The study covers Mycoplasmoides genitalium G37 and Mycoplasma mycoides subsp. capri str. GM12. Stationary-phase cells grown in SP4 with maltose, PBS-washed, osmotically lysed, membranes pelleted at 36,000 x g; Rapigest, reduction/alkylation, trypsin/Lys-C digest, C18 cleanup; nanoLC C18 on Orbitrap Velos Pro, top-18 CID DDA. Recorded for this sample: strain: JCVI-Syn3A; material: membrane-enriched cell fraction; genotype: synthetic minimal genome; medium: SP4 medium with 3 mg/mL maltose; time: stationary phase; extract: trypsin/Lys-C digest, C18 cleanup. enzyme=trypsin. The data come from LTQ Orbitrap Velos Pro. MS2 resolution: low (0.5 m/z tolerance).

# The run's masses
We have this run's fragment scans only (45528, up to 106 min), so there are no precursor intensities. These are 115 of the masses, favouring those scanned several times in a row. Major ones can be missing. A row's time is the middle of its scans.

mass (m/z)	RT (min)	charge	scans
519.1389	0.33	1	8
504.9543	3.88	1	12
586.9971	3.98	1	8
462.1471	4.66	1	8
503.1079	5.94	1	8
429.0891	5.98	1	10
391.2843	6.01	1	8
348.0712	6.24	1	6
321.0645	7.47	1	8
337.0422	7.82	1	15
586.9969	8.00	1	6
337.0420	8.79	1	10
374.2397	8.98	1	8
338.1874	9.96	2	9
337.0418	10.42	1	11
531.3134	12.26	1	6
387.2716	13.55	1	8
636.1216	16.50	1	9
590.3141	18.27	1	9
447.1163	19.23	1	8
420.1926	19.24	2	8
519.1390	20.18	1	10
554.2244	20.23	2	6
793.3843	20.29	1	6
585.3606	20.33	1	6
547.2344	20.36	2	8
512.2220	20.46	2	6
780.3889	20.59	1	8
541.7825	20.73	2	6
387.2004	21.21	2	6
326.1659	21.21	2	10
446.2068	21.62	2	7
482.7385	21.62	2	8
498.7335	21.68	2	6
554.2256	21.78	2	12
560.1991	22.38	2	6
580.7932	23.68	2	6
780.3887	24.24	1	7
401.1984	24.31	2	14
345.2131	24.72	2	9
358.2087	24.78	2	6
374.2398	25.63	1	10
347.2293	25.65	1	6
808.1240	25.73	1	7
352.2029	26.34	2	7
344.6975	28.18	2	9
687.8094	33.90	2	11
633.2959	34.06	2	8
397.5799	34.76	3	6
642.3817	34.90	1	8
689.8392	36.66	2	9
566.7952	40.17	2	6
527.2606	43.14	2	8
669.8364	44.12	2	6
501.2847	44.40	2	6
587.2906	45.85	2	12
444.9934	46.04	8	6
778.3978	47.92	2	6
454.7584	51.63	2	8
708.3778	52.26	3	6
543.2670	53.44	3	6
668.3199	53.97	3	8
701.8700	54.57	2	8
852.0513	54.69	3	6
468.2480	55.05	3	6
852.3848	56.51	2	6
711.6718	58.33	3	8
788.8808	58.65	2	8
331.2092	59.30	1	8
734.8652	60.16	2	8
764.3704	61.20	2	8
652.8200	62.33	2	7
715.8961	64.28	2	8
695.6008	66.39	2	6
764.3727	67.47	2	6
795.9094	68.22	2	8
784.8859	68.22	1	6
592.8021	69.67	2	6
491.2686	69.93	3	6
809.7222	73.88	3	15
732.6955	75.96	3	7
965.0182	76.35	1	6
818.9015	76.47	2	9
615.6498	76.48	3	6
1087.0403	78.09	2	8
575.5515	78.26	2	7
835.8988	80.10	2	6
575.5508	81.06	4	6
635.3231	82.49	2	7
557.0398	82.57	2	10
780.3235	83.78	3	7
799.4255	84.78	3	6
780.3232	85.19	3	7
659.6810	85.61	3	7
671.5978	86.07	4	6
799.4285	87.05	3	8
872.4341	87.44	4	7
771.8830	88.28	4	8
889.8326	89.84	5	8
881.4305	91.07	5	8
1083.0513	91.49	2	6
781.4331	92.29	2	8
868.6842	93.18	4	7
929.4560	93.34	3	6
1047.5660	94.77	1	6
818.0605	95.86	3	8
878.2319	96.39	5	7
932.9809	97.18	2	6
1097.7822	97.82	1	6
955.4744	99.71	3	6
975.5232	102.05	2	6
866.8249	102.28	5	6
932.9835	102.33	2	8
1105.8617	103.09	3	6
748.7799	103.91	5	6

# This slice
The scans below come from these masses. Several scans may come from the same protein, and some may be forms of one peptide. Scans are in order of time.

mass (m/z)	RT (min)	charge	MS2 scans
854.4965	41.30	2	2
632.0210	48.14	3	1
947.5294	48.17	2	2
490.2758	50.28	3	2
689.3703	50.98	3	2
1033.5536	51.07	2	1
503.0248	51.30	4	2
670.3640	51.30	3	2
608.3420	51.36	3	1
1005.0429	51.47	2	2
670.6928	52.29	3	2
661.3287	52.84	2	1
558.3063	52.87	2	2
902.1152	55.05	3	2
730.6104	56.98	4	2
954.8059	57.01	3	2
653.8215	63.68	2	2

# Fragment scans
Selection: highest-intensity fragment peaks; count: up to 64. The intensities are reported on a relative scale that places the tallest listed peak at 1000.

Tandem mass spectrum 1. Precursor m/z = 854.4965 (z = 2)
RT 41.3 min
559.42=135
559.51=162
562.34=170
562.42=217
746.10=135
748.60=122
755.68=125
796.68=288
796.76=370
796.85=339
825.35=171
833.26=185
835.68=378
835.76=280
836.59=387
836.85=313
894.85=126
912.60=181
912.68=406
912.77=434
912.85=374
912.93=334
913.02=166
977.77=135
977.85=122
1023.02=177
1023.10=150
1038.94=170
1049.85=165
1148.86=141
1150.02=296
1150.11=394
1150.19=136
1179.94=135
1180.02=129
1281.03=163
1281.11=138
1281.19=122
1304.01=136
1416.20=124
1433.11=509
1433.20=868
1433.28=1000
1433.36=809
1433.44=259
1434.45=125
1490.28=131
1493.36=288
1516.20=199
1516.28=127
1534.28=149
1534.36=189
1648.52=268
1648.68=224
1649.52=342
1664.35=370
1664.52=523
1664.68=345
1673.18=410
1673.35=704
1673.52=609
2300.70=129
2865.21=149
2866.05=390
Peak annotations: 559.51 is y5, 912.77 is y8, 755.68 is y14(2+), 796.76 is b8, 1150.11 is b11, 1304.01 is b13, 1433.28 is b14, 1534.36 is b15, 894.85 is y8-18, 1179.94 is y11-17, 1281.03 is y12-17, 1416.20 is b14-17, 1516.20 is b15-18
Top hit: VVVITAGRPQKPGETR
Chance of being right: 55%
Lower-ranked matches: none found
From: L-lactate dehydrogenase (ldh, P62054, Mycoplasma mycoides), if the peptide is right

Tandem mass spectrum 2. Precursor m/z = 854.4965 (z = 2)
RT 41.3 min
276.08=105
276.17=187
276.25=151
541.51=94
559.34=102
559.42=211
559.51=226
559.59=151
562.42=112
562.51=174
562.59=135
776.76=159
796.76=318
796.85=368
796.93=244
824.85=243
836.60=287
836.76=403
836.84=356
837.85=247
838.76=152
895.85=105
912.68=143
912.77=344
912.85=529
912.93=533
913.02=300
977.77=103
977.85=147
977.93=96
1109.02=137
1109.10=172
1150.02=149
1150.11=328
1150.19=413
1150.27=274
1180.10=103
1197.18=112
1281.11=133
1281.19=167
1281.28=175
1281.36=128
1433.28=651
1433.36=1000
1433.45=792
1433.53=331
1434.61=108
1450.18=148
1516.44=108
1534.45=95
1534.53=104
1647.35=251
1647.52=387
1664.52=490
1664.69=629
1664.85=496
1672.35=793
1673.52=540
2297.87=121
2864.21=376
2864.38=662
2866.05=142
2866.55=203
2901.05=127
Peak annotations: none made
Top hit: none found

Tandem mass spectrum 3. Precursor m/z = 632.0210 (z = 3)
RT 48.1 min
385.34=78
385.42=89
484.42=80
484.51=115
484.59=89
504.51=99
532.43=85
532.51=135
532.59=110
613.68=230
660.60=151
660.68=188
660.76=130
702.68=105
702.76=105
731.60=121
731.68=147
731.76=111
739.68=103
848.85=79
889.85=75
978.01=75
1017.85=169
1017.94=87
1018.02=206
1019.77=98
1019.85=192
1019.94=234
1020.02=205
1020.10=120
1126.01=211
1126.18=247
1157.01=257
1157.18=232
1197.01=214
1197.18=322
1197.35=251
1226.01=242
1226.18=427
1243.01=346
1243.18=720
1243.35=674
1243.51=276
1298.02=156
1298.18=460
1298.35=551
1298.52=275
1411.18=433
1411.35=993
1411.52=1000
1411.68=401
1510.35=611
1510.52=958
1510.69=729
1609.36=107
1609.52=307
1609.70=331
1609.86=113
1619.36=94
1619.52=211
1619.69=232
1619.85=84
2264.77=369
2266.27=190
Peak annotations: none made
Top hit: not identified

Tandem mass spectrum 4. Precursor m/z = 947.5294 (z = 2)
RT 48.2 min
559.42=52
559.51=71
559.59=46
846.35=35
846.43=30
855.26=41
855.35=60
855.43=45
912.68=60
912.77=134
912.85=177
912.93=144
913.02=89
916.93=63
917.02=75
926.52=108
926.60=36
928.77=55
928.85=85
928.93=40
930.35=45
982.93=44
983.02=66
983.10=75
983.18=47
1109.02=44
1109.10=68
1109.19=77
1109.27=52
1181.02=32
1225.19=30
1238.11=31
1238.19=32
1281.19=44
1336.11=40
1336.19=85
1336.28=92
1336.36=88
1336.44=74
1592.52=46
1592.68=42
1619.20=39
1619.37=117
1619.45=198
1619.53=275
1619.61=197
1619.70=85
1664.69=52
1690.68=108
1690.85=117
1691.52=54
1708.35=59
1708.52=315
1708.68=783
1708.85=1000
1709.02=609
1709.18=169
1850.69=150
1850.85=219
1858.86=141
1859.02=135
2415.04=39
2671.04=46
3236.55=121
Peak annotations: 559.51 is y5, 912.85 is y8, 1708.35 is y16, 983.02 is b10, 1336.19 is b13, 1619.37 is b16, 1109.02 is y10-17
Top hit: ADVVVITAGRPQKPGETR
Chance of being right: 35%
Lower-ranked matches: none found
From: L-lactate dehydrogenase (ldh, P62054, Mycoplasma mycoides), if the peptide is right

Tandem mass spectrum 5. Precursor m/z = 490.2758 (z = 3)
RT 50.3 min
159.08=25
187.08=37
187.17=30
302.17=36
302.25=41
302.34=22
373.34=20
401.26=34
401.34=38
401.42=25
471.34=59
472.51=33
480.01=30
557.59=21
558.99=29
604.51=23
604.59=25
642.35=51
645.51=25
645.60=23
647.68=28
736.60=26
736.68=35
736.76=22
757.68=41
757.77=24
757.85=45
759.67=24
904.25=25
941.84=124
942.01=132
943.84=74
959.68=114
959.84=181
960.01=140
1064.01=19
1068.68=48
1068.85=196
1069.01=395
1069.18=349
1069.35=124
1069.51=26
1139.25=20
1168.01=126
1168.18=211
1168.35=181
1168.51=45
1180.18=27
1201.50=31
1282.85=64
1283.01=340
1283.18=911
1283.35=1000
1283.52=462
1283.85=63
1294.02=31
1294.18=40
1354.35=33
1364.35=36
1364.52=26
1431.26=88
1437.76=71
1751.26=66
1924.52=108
Peak annotations: none made
Top hit: no reliable match

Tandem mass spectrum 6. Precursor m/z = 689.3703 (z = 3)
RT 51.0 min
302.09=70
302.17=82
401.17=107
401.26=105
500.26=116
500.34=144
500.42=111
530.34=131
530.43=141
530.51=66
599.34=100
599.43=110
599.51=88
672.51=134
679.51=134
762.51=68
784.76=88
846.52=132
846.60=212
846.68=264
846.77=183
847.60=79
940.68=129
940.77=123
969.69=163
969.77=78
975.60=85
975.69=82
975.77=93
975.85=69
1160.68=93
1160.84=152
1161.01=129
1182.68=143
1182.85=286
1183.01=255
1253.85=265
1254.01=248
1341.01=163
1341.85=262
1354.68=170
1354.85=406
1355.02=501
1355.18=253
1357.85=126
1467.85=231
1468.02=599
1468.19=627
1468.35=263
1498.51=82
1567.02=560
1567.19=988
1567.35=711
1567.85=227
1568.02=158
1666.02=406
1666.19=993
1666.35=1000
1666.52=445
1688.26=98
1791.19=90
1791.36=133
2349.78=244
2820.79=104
Peak annotations: 969.69 is y8, 1182.85 is y10, 1253.85 is y11, 1355.02 is y12, 1468.19 is y13, 1567.19 is y14, 1666.35 is y15, 940.68 is y17(2+), 302.17 is b3, 401.17 is b4, 500.34 is b5, 599.34 is b6, 1791.36 is b17
Top hit: DADVVVITAGRPQKPGE[Carbamidomethyl]TR
Chance of being right: 20%
Lower-ranked matches: DADVVVITAGRPQK[Carbamidomethyl]PGETR (15%)
The site of the modification is ambiguous.
From: L-lactate dehydrogenase (ldh, P62054, Mycoplasma mycoides), if the peptide is right

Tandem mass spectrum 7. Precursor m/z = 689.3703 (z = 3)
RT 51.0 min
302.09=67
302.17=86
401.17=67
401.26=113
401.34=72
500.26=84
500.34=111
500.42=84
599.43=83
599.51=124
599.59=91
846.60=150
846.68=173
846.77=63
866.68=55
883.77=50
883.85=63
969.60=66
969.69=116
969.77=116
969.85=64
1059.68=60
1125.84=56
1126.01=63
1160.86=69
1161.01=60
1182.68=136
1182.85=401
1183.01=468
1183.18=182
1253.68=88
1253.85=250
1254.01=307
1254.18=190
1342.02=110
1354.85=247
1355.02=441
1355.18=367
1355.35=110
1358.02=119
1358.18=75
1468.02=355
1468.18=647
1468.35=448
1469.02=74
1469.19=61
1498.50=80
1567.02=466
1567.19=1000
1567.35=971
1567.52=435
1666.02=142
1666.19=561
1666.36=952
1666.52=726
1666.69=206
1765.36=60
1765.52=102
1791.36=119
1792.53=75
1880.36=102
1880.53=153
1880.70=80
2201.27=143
Peak annotations: 969.69 is y8, 1126.01 is y9, 1183.01 is y10, 1254.01 is y11, 1355.02 is y12, 1468.18 is y13, 1567.19 is y14, 1666.36 is y15, 1765.36 is y16, 1880.53 is y17, 302.17 is b3, 401.26 is b4, 500.34 is b5, 599.51 is b6, 1791.36 is b17, 866.68 is b9-18, 1792.53 is b17+i
Top hit: DADVVVITAGRPQKPGE[Carbamidomethyl]TR
Chance of being right: 20%
Lower-ranked matches: DADVVVITAGRPQK[Carbamidomethyl]PGETR (15%)
The site of the modification is ambiguous.
From: L-lactate dehydrogenase (ldh, P62054, Mycoplasma mycoides), if the peptide is right

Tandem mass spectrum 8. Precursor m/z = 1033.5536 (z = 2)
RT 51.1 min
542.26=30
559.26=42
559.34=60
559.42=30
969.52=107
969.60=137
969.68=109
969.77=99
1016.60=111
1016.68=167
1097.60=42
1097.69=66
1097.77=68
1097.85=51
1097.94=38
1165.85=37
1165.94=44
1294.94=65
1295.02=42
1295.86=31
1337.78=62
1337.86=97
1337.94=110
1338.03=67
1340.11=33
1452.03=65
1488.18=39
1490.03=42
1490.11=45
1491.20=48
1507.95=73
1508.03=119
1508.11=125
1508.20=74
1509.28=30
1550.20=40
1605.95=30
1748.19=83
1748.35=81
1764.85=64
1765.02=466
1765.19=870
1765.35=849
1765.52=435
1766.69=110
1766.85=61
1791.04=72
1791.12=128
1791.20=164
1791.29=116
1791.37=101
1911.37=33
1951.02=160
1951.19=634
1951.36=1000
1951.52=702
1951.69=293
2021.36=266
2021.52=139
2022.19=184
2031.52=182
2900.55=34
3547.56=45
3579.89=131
Peak annotations: 559.34 is y5, 969.60 is y8, 1765.19 is y16, 1951.36 is y18, 1097.77 is b11, 1508.11 is b14, 1791.20 is b17, 542.26 is y5-17, 1165.94 is y10-17, 1337.94 is y12-17, 1550.20 is y14-17, 1748.19 is y16-17, 1490.11 is b14-18, 1491.20 is b14-17, 1294.94 is a13
Top hit: DADVVVITAGRPQK[Carbamidomethyl]PGETR
Chance of being right: 40%
Lower-ranked matches: none found
From: L-lactate dehydrogenase (ldh, P62054, Mycoplasma mycoides), if the peptide is right

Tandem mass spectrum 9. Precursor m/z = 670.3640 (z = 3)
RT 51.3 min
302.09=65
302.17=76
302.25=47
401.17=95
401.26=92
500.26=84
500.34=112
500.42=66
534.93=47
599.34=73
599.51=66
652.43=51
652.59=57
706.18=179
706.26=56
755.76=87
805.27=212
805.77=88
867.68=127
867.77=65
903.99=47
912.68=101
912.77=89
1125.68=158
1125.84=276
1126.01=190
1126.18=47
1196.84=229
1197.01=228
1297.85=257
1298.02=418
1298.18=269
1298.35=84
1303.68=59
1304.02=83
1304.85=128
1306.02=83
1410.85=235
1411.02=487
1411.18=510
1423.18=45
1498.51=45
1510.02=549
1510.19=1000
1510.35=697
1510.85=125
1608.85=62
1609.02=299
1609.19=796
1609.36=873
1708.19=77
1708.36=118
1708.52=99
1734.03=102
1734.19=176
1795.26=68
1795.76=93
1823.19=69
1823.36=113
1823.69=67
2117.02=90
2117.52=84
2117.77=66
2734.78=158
Peak annotations: 912.68 is y8, 534.93 is y9(2+), 1125.84 is y10, 1196.84 is y11, 1298.02 is y12, 1411.18 is y13, 706.18 is y13(2+), 1510.19 is y14, 755.76 is y14(2+), 1609.36 is y15, 805.27 is y15(2+), 1708.36 is y16, 1823.36 is y17, 302.17 is b3, 401.26 is b4, 500.34 is b5, 599.51 is b6, 1734.19 is b17, 867.68 is b17(2+), 1304.85 is b13-18, 1306.02 is b13-18+i
Top hit: DADVVVITAGRPQKPGETR
Chance of being right: 99%
Lower-ranked matches: none found
From: L-lactate dehydrogenase (ldh, P62054, Mycoplasma mycoides)

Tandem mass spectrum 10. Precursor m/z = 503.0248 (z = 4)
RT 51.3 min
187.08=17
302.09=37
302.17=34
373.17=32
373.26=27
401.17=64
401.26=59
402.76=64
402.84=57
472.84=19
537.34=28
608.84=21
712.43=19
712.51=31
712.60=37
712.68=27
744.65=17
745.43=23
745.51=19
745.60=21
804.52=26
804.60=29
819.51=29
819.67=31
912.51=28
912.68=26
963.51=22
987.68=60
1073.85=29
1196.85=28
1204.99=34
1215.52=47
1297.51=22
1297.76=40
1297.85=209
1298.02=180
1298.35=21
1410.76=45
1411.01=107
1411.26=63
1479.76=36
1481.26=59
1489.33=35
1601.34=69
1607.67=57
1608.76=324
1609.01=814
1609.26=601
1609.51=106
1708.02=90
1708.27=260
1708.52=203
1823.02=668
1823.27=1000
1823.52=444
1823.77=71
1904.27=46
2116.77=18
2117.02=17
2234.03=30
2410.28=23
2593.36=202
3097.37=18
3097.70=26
The same neutral mass as scan 9, in a different charge state and at about the same time. The peaks in common include scan 9's b4, y8, y11, y12, y13, y15, y16 and y17.
Peak annotations: 912.68 is y8, 1196.85 is y11, 1297.85 is y12, 1411.01 is y13, 1609.01 is y15, 537.34 is y15(3+), 1708.27 is y16, 1823.27 is y17, 187.08 is b2, 302.09 is b3, 401.17 is b4, 712.60 is b7, 373.26 is a4
Top hit: DADVVVITAGRPQKPGETR
Chance of being right: 90%
Lower-ranked matches: none found
From: L-lactate dehydrogenase (ldh, P62054, Mycoplasma mycoides)

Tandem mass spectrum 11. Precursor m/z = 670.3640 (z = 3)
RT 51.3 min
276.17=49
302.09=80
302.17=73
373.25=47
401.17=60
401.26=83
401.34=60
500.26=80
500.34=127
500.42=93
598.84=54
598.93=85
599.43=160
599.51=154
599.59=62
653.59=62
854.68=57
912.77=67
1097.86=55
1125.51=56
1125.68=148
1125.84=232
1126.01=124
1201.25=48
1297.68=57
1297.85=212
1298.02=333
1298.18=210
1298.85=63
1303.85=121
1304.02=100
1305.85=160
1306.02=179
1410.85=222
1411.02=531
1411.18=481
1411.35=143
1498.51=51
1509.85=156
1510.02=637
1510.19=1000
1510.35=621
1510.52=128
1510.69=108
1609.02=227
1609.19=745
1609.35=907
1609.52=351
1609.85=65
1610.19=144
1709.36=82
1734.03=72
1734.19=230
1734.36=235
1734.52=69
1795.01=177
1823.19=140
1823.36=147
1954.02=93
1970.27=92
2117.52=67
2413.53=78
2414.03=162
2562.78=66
Same precursor as scan 9 and at about the same time. Recurring here: that scan's b17, y8, y10, y12, y13, y14, y15 and y17.
Peak annotations: 276.17 is y2, 912.77 is y8, 1125.84 is y10, 598.93 is y11(2+), 1298.02 is y12, 1411.02 is y13, 1510.19 is y14, 1609.35 is y15, 854.68 is y16(2+), 1823.36 is y17, 302.09 is b3, 401.26 is b4, 500.34 is b5, 599.51 is b6, 1097.86 is b11, 1734.36 is b17, 1305.85 is b13-17, 373.25 is a4
Top hit: DADVVVITAGRPQKPGETR
Chance of being right: 90%
Lower-ranked matches: none found
From: L-lactate dehydrogenase (ldh, P62054, Mycoplasma mycoides)

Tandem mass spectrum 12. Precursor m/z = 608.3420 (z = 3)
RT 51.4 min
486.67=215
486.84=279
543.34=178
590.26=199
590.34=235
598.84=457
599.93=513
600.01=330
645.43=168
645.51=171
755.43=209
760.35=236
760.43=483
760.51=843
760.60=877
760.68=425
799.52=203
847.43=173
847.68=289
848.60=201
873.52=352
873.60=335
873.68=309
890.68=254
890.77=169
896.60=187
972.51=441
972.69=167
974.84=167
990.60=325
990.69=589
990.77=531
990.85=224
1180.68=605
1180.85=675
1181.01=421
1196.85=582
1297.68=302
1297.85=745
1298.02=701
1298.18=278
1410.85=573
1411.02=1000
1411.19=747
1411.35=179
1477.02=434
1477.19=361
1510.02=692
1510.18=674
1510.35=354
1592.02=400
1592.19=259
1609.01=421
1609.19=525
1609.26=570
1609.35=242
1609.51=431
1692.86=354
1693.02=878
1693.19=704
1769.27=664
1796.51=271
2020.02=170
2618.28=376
Peak annotations: 1196.85 is y11, 598.84 is y11(2+), 1297.85 is y12, 1411.02 is y13, 1510.02 is y14, 1609.26 is y15, 590.26 is y11-18(2+), 1592.19 is y15-17, 990.85 is b10-18, 755.43 is b8 or y14(2+)
Top hit: DVVVITAGRPQKPGETR
Chance of being right: 25%
Lower-ranked matches: none found
From: L-lactate dehydrogenase (ldh, P62054, Mycoplasma mycoides), if the peptide is right

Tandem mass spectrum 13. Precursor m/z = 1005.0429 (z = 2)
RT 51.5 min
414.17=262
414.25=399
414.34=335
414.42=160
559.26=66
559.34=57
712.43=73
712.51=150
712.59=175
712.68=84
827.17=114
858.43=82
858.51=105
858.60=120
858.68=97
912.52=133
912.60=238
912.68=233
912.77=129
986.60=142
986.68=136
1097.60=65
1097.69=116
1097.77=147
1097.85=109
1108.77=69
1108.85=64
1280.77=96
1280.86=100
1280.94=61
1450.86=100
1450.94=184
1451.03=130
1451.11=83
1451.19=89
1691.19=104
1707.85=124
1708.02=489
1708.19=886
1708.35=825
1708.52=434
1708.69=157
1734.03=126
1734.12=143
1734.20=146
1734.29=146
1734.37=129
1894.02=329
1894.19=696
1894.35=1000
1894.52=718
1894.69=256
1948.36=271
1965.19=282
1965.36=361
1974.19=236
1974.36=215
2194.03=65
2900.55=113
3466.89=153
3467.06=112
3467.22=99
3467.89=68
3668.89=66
The same neutral mass as scan 9, in a different charge state and at about the same time. Shared peaks include scan 9's b17, y8 and y16.
Peak annotations: 559.26 is y5, 912.60 is y8, 1708.19 is y16, 1894.35 is y18, 712.59 is b7, 1097.77 is b11, 1450.94 is b14, 1734.20 is b17, 1108.77 is y10-17, 1280.86 is y12-17, 1691.19 is y16-17, 858.60 is b17-18(2+)
Top hit: DADVVVITAGRPQKPGETR
Chance of being right: 90%
Lower-ranked matches: none found
From: L-lactate dehydrogenase (ldh, P62054, Mycoplasma mycoides)

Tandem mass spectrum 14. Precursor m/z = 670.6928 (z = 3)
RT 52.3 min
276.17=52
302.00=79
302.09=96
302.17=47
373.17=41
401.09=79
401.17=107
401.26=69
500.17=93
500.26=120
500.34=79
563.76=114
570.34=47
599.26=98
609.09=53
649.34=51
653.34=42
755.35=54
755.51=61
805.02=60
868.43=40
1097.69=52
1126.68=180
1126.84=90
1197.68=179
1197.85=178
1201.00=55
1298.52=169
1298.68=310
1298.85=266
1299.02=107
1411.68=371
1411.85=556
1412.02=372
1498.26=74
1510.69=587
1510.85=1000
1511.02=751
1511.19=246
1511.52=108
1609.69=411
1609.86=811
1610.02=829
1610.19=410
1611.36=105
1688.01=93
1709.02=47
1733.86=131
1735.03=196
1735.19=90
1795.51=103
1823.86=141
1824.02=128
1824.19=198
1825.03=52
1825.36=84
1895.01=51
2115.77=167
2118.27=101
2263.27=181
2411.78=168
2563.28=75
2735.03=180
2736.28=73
Against scan 9, the neutral mass is about 0.99 Da heavier. The peaks in common include that scan's b3, b4 and b5.
Peak annotations: 276.17 is y2, 1126.68 is y10, 563.76 is y10(2+), 1197.68 is y11, 1298.68 is y12, 1411.85 is y13, 1510.85 is y14, 1610.02 is y15, 1709.02 is y16, 1824.19 is y17, 609.09 is y17(3+), 1895.01 is y18, 302.09 is b3, 401.17 is b4, 500.26 is b5, 1097.69 is b11, 1735.03 is b17, 868.43 is b17(2+), 653.34 is b13-18(2+), 373.17 is a4, 599.26 is b6 or y11(2+), 1825.03 is y17+i
Top hit: DADVVVITAGRPQ[Deamidated]KPGETR
Chance of being right: 85%
Lower-ranked matches: DADVVVITAGR[Deamidated]PQKPGETR (5%)
The site of the modification is ambiguous.
From: L-lactate dehydrogenase (ldh, P62054, Mycoplasma mycoides)

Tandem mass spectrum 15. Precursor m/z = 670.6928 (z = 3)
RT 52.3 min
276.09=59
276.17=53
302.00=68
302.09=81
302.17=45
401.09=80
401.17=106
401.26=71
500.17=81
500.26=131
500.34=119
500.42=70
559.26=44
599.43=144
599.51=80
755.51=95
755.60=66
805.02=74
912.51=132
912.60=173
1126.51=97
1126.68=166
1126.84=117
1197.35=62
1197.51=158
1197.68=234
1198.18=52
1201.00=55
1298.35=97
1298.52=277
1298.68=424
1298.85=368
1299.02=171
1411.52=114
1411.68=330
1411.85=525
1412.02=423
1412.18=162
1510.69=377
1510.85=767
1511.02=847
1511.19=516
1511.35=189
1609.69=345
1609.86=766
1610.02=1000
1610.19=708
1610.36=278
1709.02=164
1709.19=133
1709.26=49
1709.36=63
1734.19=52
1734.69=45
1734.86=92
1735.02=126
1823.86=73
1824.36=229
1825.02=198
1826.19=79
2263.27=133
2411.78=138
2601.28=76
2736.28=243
Same precursor as scan 14 and at about the same time. The peaks in common include that scan's y10, y11, y12, y13, y14, y15, y16 and y17.
Peak annotations: 276.09 is y2, 559.26 is y5, 1126.68 is y10, 1197.68 is y11, 1298.68 is y12, 1411.85 is y13, 1511.02 is y14, 1610.02 is y15, 1709.02 is y16, 1824.36 is y17, 912.60 is y17(2+), 302.09 is b3, 401.17 is b4, 500.26 is b5, 1735.02 is b17, 599.43 is b6 or y11(2+)
Top hit: DADVVVITAGRPQ[Deamidated]KPGETR
Chance of being right: 70%
Lower-ranked matches: DADVVVITAGR[Deamidated]PQKPGETR (25%)
The site of the modification is ambiguous.
From: L-lactate dehydrogenase (ldh, P62054, Mycoplasma mycoides)

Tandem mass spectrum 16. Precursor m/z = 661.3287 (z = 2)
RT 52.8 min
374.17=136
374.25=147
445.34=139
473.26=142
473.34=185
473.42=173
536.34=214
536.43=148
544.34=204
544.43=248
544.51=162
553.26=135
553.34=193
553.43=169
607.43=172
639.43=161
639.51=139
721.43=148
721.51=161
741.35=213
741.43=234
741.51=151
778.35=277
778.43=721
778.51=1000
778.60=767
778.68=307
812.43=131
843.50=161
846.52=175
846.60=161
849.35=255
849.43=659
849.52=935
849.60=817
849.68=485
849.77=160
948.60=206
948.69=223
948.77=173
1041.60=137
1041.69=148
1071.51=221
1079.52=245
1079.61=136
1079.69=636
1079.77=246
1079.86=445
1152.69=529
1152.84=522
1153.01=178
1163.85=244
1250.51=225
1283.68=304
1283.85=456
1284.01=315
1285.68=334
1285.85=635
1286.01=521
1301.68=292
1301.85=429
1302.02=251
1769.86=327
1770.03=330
Peak annotations: 536.34 is y4, 607.43 is y5, 721.51 is y6, 778.51 is y7, 849.52 is y8, 948.69 is y9, 1079.69 is y10, 374.25 is b3, 473.34 is b4, 544.43 is b5, 445.34 is a4
Top hit: LEMVAGNAEIM[Oxidation]K
Chance of being right: 90%
Lower-ranked matches: none found
From: L-lactate dehydrogenase (ldh, P62054, Mycoplasma mycoides)

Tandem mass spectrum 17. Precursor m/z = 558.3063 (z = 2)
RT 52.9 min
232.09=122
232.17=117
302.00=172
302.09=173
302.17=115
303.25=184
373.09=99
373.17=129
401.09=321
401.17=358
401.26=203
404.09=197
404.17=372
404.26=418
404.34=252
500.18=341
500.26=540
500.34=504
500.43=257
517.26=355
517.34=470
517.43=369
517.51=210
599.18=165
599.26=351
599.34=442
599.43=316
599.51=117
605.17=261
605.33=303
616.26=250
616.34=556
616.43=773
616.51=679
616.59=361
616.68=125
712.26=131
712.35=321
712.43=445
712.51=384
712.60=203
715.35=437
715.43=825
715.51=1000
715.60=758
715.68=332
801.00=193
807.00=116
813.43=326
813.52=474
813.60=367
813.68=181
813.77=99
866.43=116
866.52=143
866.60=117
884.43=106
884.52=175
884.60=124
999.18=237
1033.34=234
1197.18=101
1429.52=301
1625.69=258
Relative to scan 10, the neutral mass is about 893.47 Da lighter. Recurring here: that scan's b3, b4 and b7. Shifted by that mass: that scan's y11 to 303.25 (y3 here), y12 to 404.26 (y4 here), y13 to 517.34 (y5 here), y15 to 715.51 (y7 here).
Peak annotations: 232.09 is y2, 303.25 is y3, 404.26 is y4, 517.34 is y5, 616.43 is y6, 715.51 is y7, 302.09 is b3, 401.17 is b4, 500.26 is b5, 599.34 is b6, 712.43 is b7, 813.52 is b8, 884.52 is b9, 866.52 is b9-18, 373.17 is a4
Top hit: DADVVVITAGR
Chance of being right: 99%
Lower-ranked matches: none found
From: L-lactate dehydrogenase (ldh, P62054, Mycoplasma mycoides)

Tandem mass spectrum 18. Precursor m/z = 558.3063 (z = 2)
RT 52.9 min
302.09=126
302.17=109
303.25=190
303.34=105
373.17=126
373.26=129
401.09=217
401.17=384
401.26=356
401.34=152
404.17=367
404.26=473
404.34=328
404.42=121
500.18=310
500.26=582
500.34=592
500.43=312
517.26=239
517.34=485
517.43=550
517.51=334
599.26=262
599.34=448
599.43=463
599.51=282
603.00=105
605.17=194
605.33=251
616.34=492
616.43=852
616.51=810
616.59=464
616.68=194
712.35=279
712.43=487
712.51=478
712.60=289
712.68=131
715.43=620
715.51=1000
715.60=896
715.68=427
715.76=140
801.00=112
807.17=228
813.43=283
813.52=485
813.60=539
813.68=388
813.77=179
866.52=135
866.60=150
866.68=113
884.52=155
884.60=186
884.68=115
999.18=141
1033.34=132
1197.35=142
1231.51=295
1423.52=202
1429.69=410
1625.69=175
Same precursor as scan 17 and at about the same time. Recurring here: scan 17's b7, b8, b9, y3, y4, y5, y6 and y7.
Peak annotations: 303.25 is y3, 404.26 is y4, 517.43 is y5, 616.43 is y6, 715.51 is y7, 302.09 is b3, 401.17 is b4, 500.34 is b5, 599.43 is b6, 712.43 is b7, 813.60 is b8, 884.60 is b9, 866.60 is b9-18, 373.26 is a4
Top hit: DADVVVITAGR
Chance of being right: 99%
Lower-ranked matches: none found
From: L-lactate dehydrogenase (ldh, P62054, Mycoplasma mycoides)

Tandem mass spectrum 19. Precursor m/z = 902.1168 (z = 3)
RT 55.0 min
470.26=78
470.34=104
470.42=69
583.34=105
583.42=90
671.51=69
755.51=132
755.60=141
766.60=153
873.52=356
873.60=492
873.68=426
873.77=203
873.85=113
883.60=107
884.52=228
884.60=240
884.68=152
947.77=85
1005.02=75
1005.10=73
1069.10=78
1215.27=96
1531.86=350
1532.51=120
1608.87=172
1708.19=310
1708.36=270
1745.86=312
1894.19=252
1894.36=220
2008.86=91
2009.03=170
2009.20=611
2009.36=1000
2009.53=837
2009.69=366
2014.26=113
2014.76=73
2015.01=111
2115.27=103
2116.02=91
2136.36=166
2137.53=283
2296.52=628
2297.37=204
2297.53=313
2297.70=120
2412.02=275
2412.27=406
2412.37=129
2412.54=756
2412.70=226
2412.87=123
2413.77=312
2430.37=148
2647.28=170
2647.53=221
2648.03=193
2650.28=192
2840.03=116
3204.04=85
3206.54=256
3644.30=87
Peak annotations: 1708.19 is y16, 1894.19 is y18, 947.77 is y18(2+), 2009.36 is y19, 1005.02 is y19(2+), 2137.53 is y20, 2412.54 is y22, 1215.27 is b22(2+)
Top hit: YEDC[Carbamidomethyl]KDADVVVITAGRPQKPGETR
Chance of being right: 80%
Lower-ranked matches: none found
From: L-lactate dehydrogenase (ldh, P62054, Mycoplasma mycoides), if the peptide is right

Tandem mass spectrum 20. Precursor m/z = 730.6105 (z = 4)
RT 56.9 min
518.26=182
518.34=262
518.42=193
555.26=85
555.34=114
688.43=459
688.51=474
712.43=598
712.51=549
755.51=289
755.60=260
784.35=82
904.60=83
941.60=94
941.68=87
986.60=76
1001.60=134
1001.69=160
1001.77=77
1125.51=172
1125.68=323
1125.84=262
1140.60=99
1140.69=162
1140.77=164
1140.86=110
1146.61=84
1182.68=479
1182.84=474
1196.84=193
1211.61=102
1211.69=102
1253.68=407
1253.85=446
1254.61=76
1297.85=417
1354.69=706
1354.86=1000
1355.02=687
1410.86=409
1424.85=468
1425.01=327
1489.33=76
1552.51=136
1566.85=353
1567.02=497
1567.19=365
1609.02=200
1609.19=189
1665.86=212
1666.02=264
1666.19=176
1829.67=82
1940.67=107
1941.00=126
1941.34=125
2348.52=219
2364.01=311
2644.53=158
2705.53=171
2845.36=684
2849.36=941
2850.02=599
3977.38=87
Relative to scan 9, the neutral mass is about 910.34 Da heavier. The peaks in common include that scan's y10, y11, y12, y13 and y15. Moved by the same mass: that scan's b17 to 2644.53 (b25 here).
Peak annotations: 1125.68 is y10, 1196.84 is y11, 1297.85 is y12, 1410.86 is y13, 1609.02 is y15, 1424.85 is y26(2+), 2644.53 is b25, 755.51 is b14(2+) or y14(2+)
Top hit: AGSYEDC[Carbamidomethyl]KDADVVVITAGRPQKPGETR
Chance of being right: 90%
Lower-ranked matches: none found
From: L-lactate dehydrogenase (ldh, P62054, Mycoplasma mycoides)

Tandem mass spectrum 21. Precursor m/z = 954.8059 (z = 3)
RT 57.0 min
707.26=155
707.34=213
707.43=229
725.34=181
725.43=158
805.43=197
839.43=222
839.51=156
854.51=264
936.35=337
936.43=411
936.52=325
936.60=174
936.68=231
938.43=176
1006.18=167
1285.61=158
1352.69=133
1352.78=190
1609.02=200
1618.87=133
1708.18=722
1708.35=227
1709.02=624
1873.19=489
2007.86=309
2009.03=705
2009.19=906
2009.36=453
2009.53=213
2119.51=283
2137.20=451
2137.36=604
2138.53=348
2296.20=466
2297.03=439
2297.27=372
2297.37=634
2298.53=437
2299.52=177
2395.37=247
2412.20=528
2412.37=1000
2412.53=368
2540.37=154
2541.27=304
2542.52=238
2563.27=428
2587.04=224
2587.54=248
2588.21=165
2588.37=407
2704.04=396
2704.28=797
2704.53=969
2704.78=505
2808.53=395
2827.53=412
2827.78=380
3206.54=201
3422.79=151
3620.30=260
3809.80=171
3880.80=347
Peak annotations: none made
Top hit: not identified

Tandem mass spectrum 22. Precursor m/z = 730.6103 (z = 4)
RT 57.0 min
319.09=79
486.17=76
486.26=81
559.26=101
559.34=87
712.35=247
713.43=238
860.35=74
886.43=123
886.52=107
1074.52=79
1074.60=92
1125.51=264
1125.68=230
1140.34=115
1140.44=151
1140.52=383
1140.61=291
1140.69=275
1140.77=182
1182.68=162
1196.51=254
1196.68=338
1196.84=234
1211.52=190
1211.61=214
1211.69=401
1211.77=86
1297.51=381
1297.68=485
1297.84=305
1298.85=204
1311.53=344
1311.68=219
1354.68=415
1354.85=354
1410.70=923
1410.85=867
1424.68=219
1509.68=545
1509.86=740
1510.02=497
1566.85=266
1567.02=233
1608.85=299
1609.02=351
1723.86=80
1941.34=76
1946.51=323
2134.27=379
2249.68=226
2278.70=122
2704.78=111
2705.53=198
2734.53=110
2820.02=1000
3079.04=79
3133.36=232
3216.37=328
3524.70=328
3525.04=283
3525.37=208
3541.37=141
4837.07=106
Same precursor as scan 20 and at about the same time. Recurring here: that scan's y10, y11, y12, y13, y15 and y26(2+).
Peak annotations: 559.26 is y5, 1125.51 is y10, 1196.68 is y11, 1297.68 is y12, 1410.85 is y13, 1509.86 is y14, 1609.02 is y15, 1424.68 is y26(2+), 1311.53 is b12, 1723.86 is b16, 1140.34 is y21-18(2+)
Top hit: AGSYEDC[Carbamidomethyl]KDADVVVITAGRPQKPGETR
Chance of being right: 90%
Lower-ranked matches: none found
From: L-lactate dehydrogenase (ldh, P62054, Mycoplasma mycoides)

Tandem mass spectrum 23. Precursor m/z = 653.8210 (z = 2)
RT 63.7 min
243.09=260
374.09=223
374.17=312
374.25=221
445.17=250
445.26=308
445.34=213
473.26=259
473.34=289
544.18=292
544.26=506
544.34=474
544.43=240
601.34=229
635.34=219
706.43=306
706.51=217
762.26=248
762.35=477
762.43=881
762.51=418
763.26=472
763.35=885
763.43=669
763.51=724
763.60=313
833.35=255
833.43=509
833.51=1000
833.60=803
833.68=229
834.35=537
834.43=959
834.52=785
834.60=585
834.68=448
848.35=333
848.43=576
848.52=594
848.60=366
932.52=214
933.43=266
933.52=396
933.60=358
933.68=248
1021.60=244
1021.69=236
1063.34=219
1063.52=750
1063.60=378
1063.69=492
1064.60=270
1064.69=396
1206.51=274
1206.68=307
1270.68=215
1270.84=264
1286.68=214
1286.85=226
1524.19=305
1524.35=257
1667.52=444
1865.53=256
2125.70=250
Against scan 16, the neutral mass is about 15.02 Da lighter. Recurring here: scan 16's b3, b4 and b5. Shifted by that mass: that scan's y6 to 706.43, y7 to 763.35, y8 to 834.43, y9 to 933.52.
Peak annotations: 706.43 is y6, 763.35 is y7, 834.43 is y8, 933.52 is y9, 243.09 is b2, 374.17 is b3, 473.34 is b4, 544.26 is b5, 601.34 is b6, 445.26 is a4
Top hit: LEMVAGN[Deamidated]AEIMK
Chance of being right: 50%
Lower-ranked matches: none found
From: L-lactate dehydrogenase (ldh, P62054, Mycoplasma mycoides), if the peptide is right

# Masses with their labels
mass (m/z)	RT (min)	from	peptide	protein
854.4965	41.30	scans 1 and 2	VVVITAGRPQKPGETR (uncertain)	ldh, if the peptide is right
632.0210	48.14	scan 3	unknown	-
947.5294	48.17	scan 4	ADVVVITAGRPQKPGETR (only a guess)	ldh, if the peptide is right
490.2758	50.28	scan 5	unknown	-
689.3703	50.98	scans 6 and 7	DADVVVITAGRPQKPGE[Carbamidomethyl]TR (only a guess)	ldh, if the peptide is right
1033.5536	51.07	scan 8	DADVVVITAGRPQK[Carbamidomethyl]PGETR (only a guess)	ldh, if the peptide is right
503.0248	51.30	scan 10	DADVVVITAGRPQKPGETR	ldh
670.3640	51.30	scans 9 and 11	DADVVVITAGRPQKPGETR	ldh
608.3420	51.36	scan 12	DVVVITAGRPQKPGETR (only a guess)	ldh, if the peptide is right
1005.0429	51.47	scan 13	DADVVVITAGRPQKPGETR	ldh
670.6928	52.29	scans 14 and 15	DADVVVITAGRPQ[Deamidated]KPGETR (site uncertain)	ldh
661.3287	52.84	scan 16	LEMVAGNAEIM[Oxidation]K	ldh
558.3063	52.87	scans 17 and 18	DADVVVITAGR	ldh
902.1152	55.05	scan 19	YEDC[Carbamidomethyl]KDADVVVITAGRPQKPGETR (uncertain)	ldh, if the peptide is right
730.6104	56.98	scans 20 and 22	AGSYEDC[Carbamidomethyl]KDADVVVITAGRPQKPGETR	ldh
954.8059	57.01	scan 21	unknown	-
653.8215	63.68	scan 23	LEMVAGN[Deamidated]AEIMK (uncertain)	ldh, if the peptide is right

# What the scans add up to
- Scans 9, 10, 11, 13, 14, 15, 16, 17, 18, 20 and 22: 4 peptides of L-lactate dehydrogenase (ldh, P62054, Mycoplasma mycoides). These scans cover residues 66-104 of its 318 residues. Scans 1, 4, 6, 7, 8, 12, 19 and 23 may belong here too.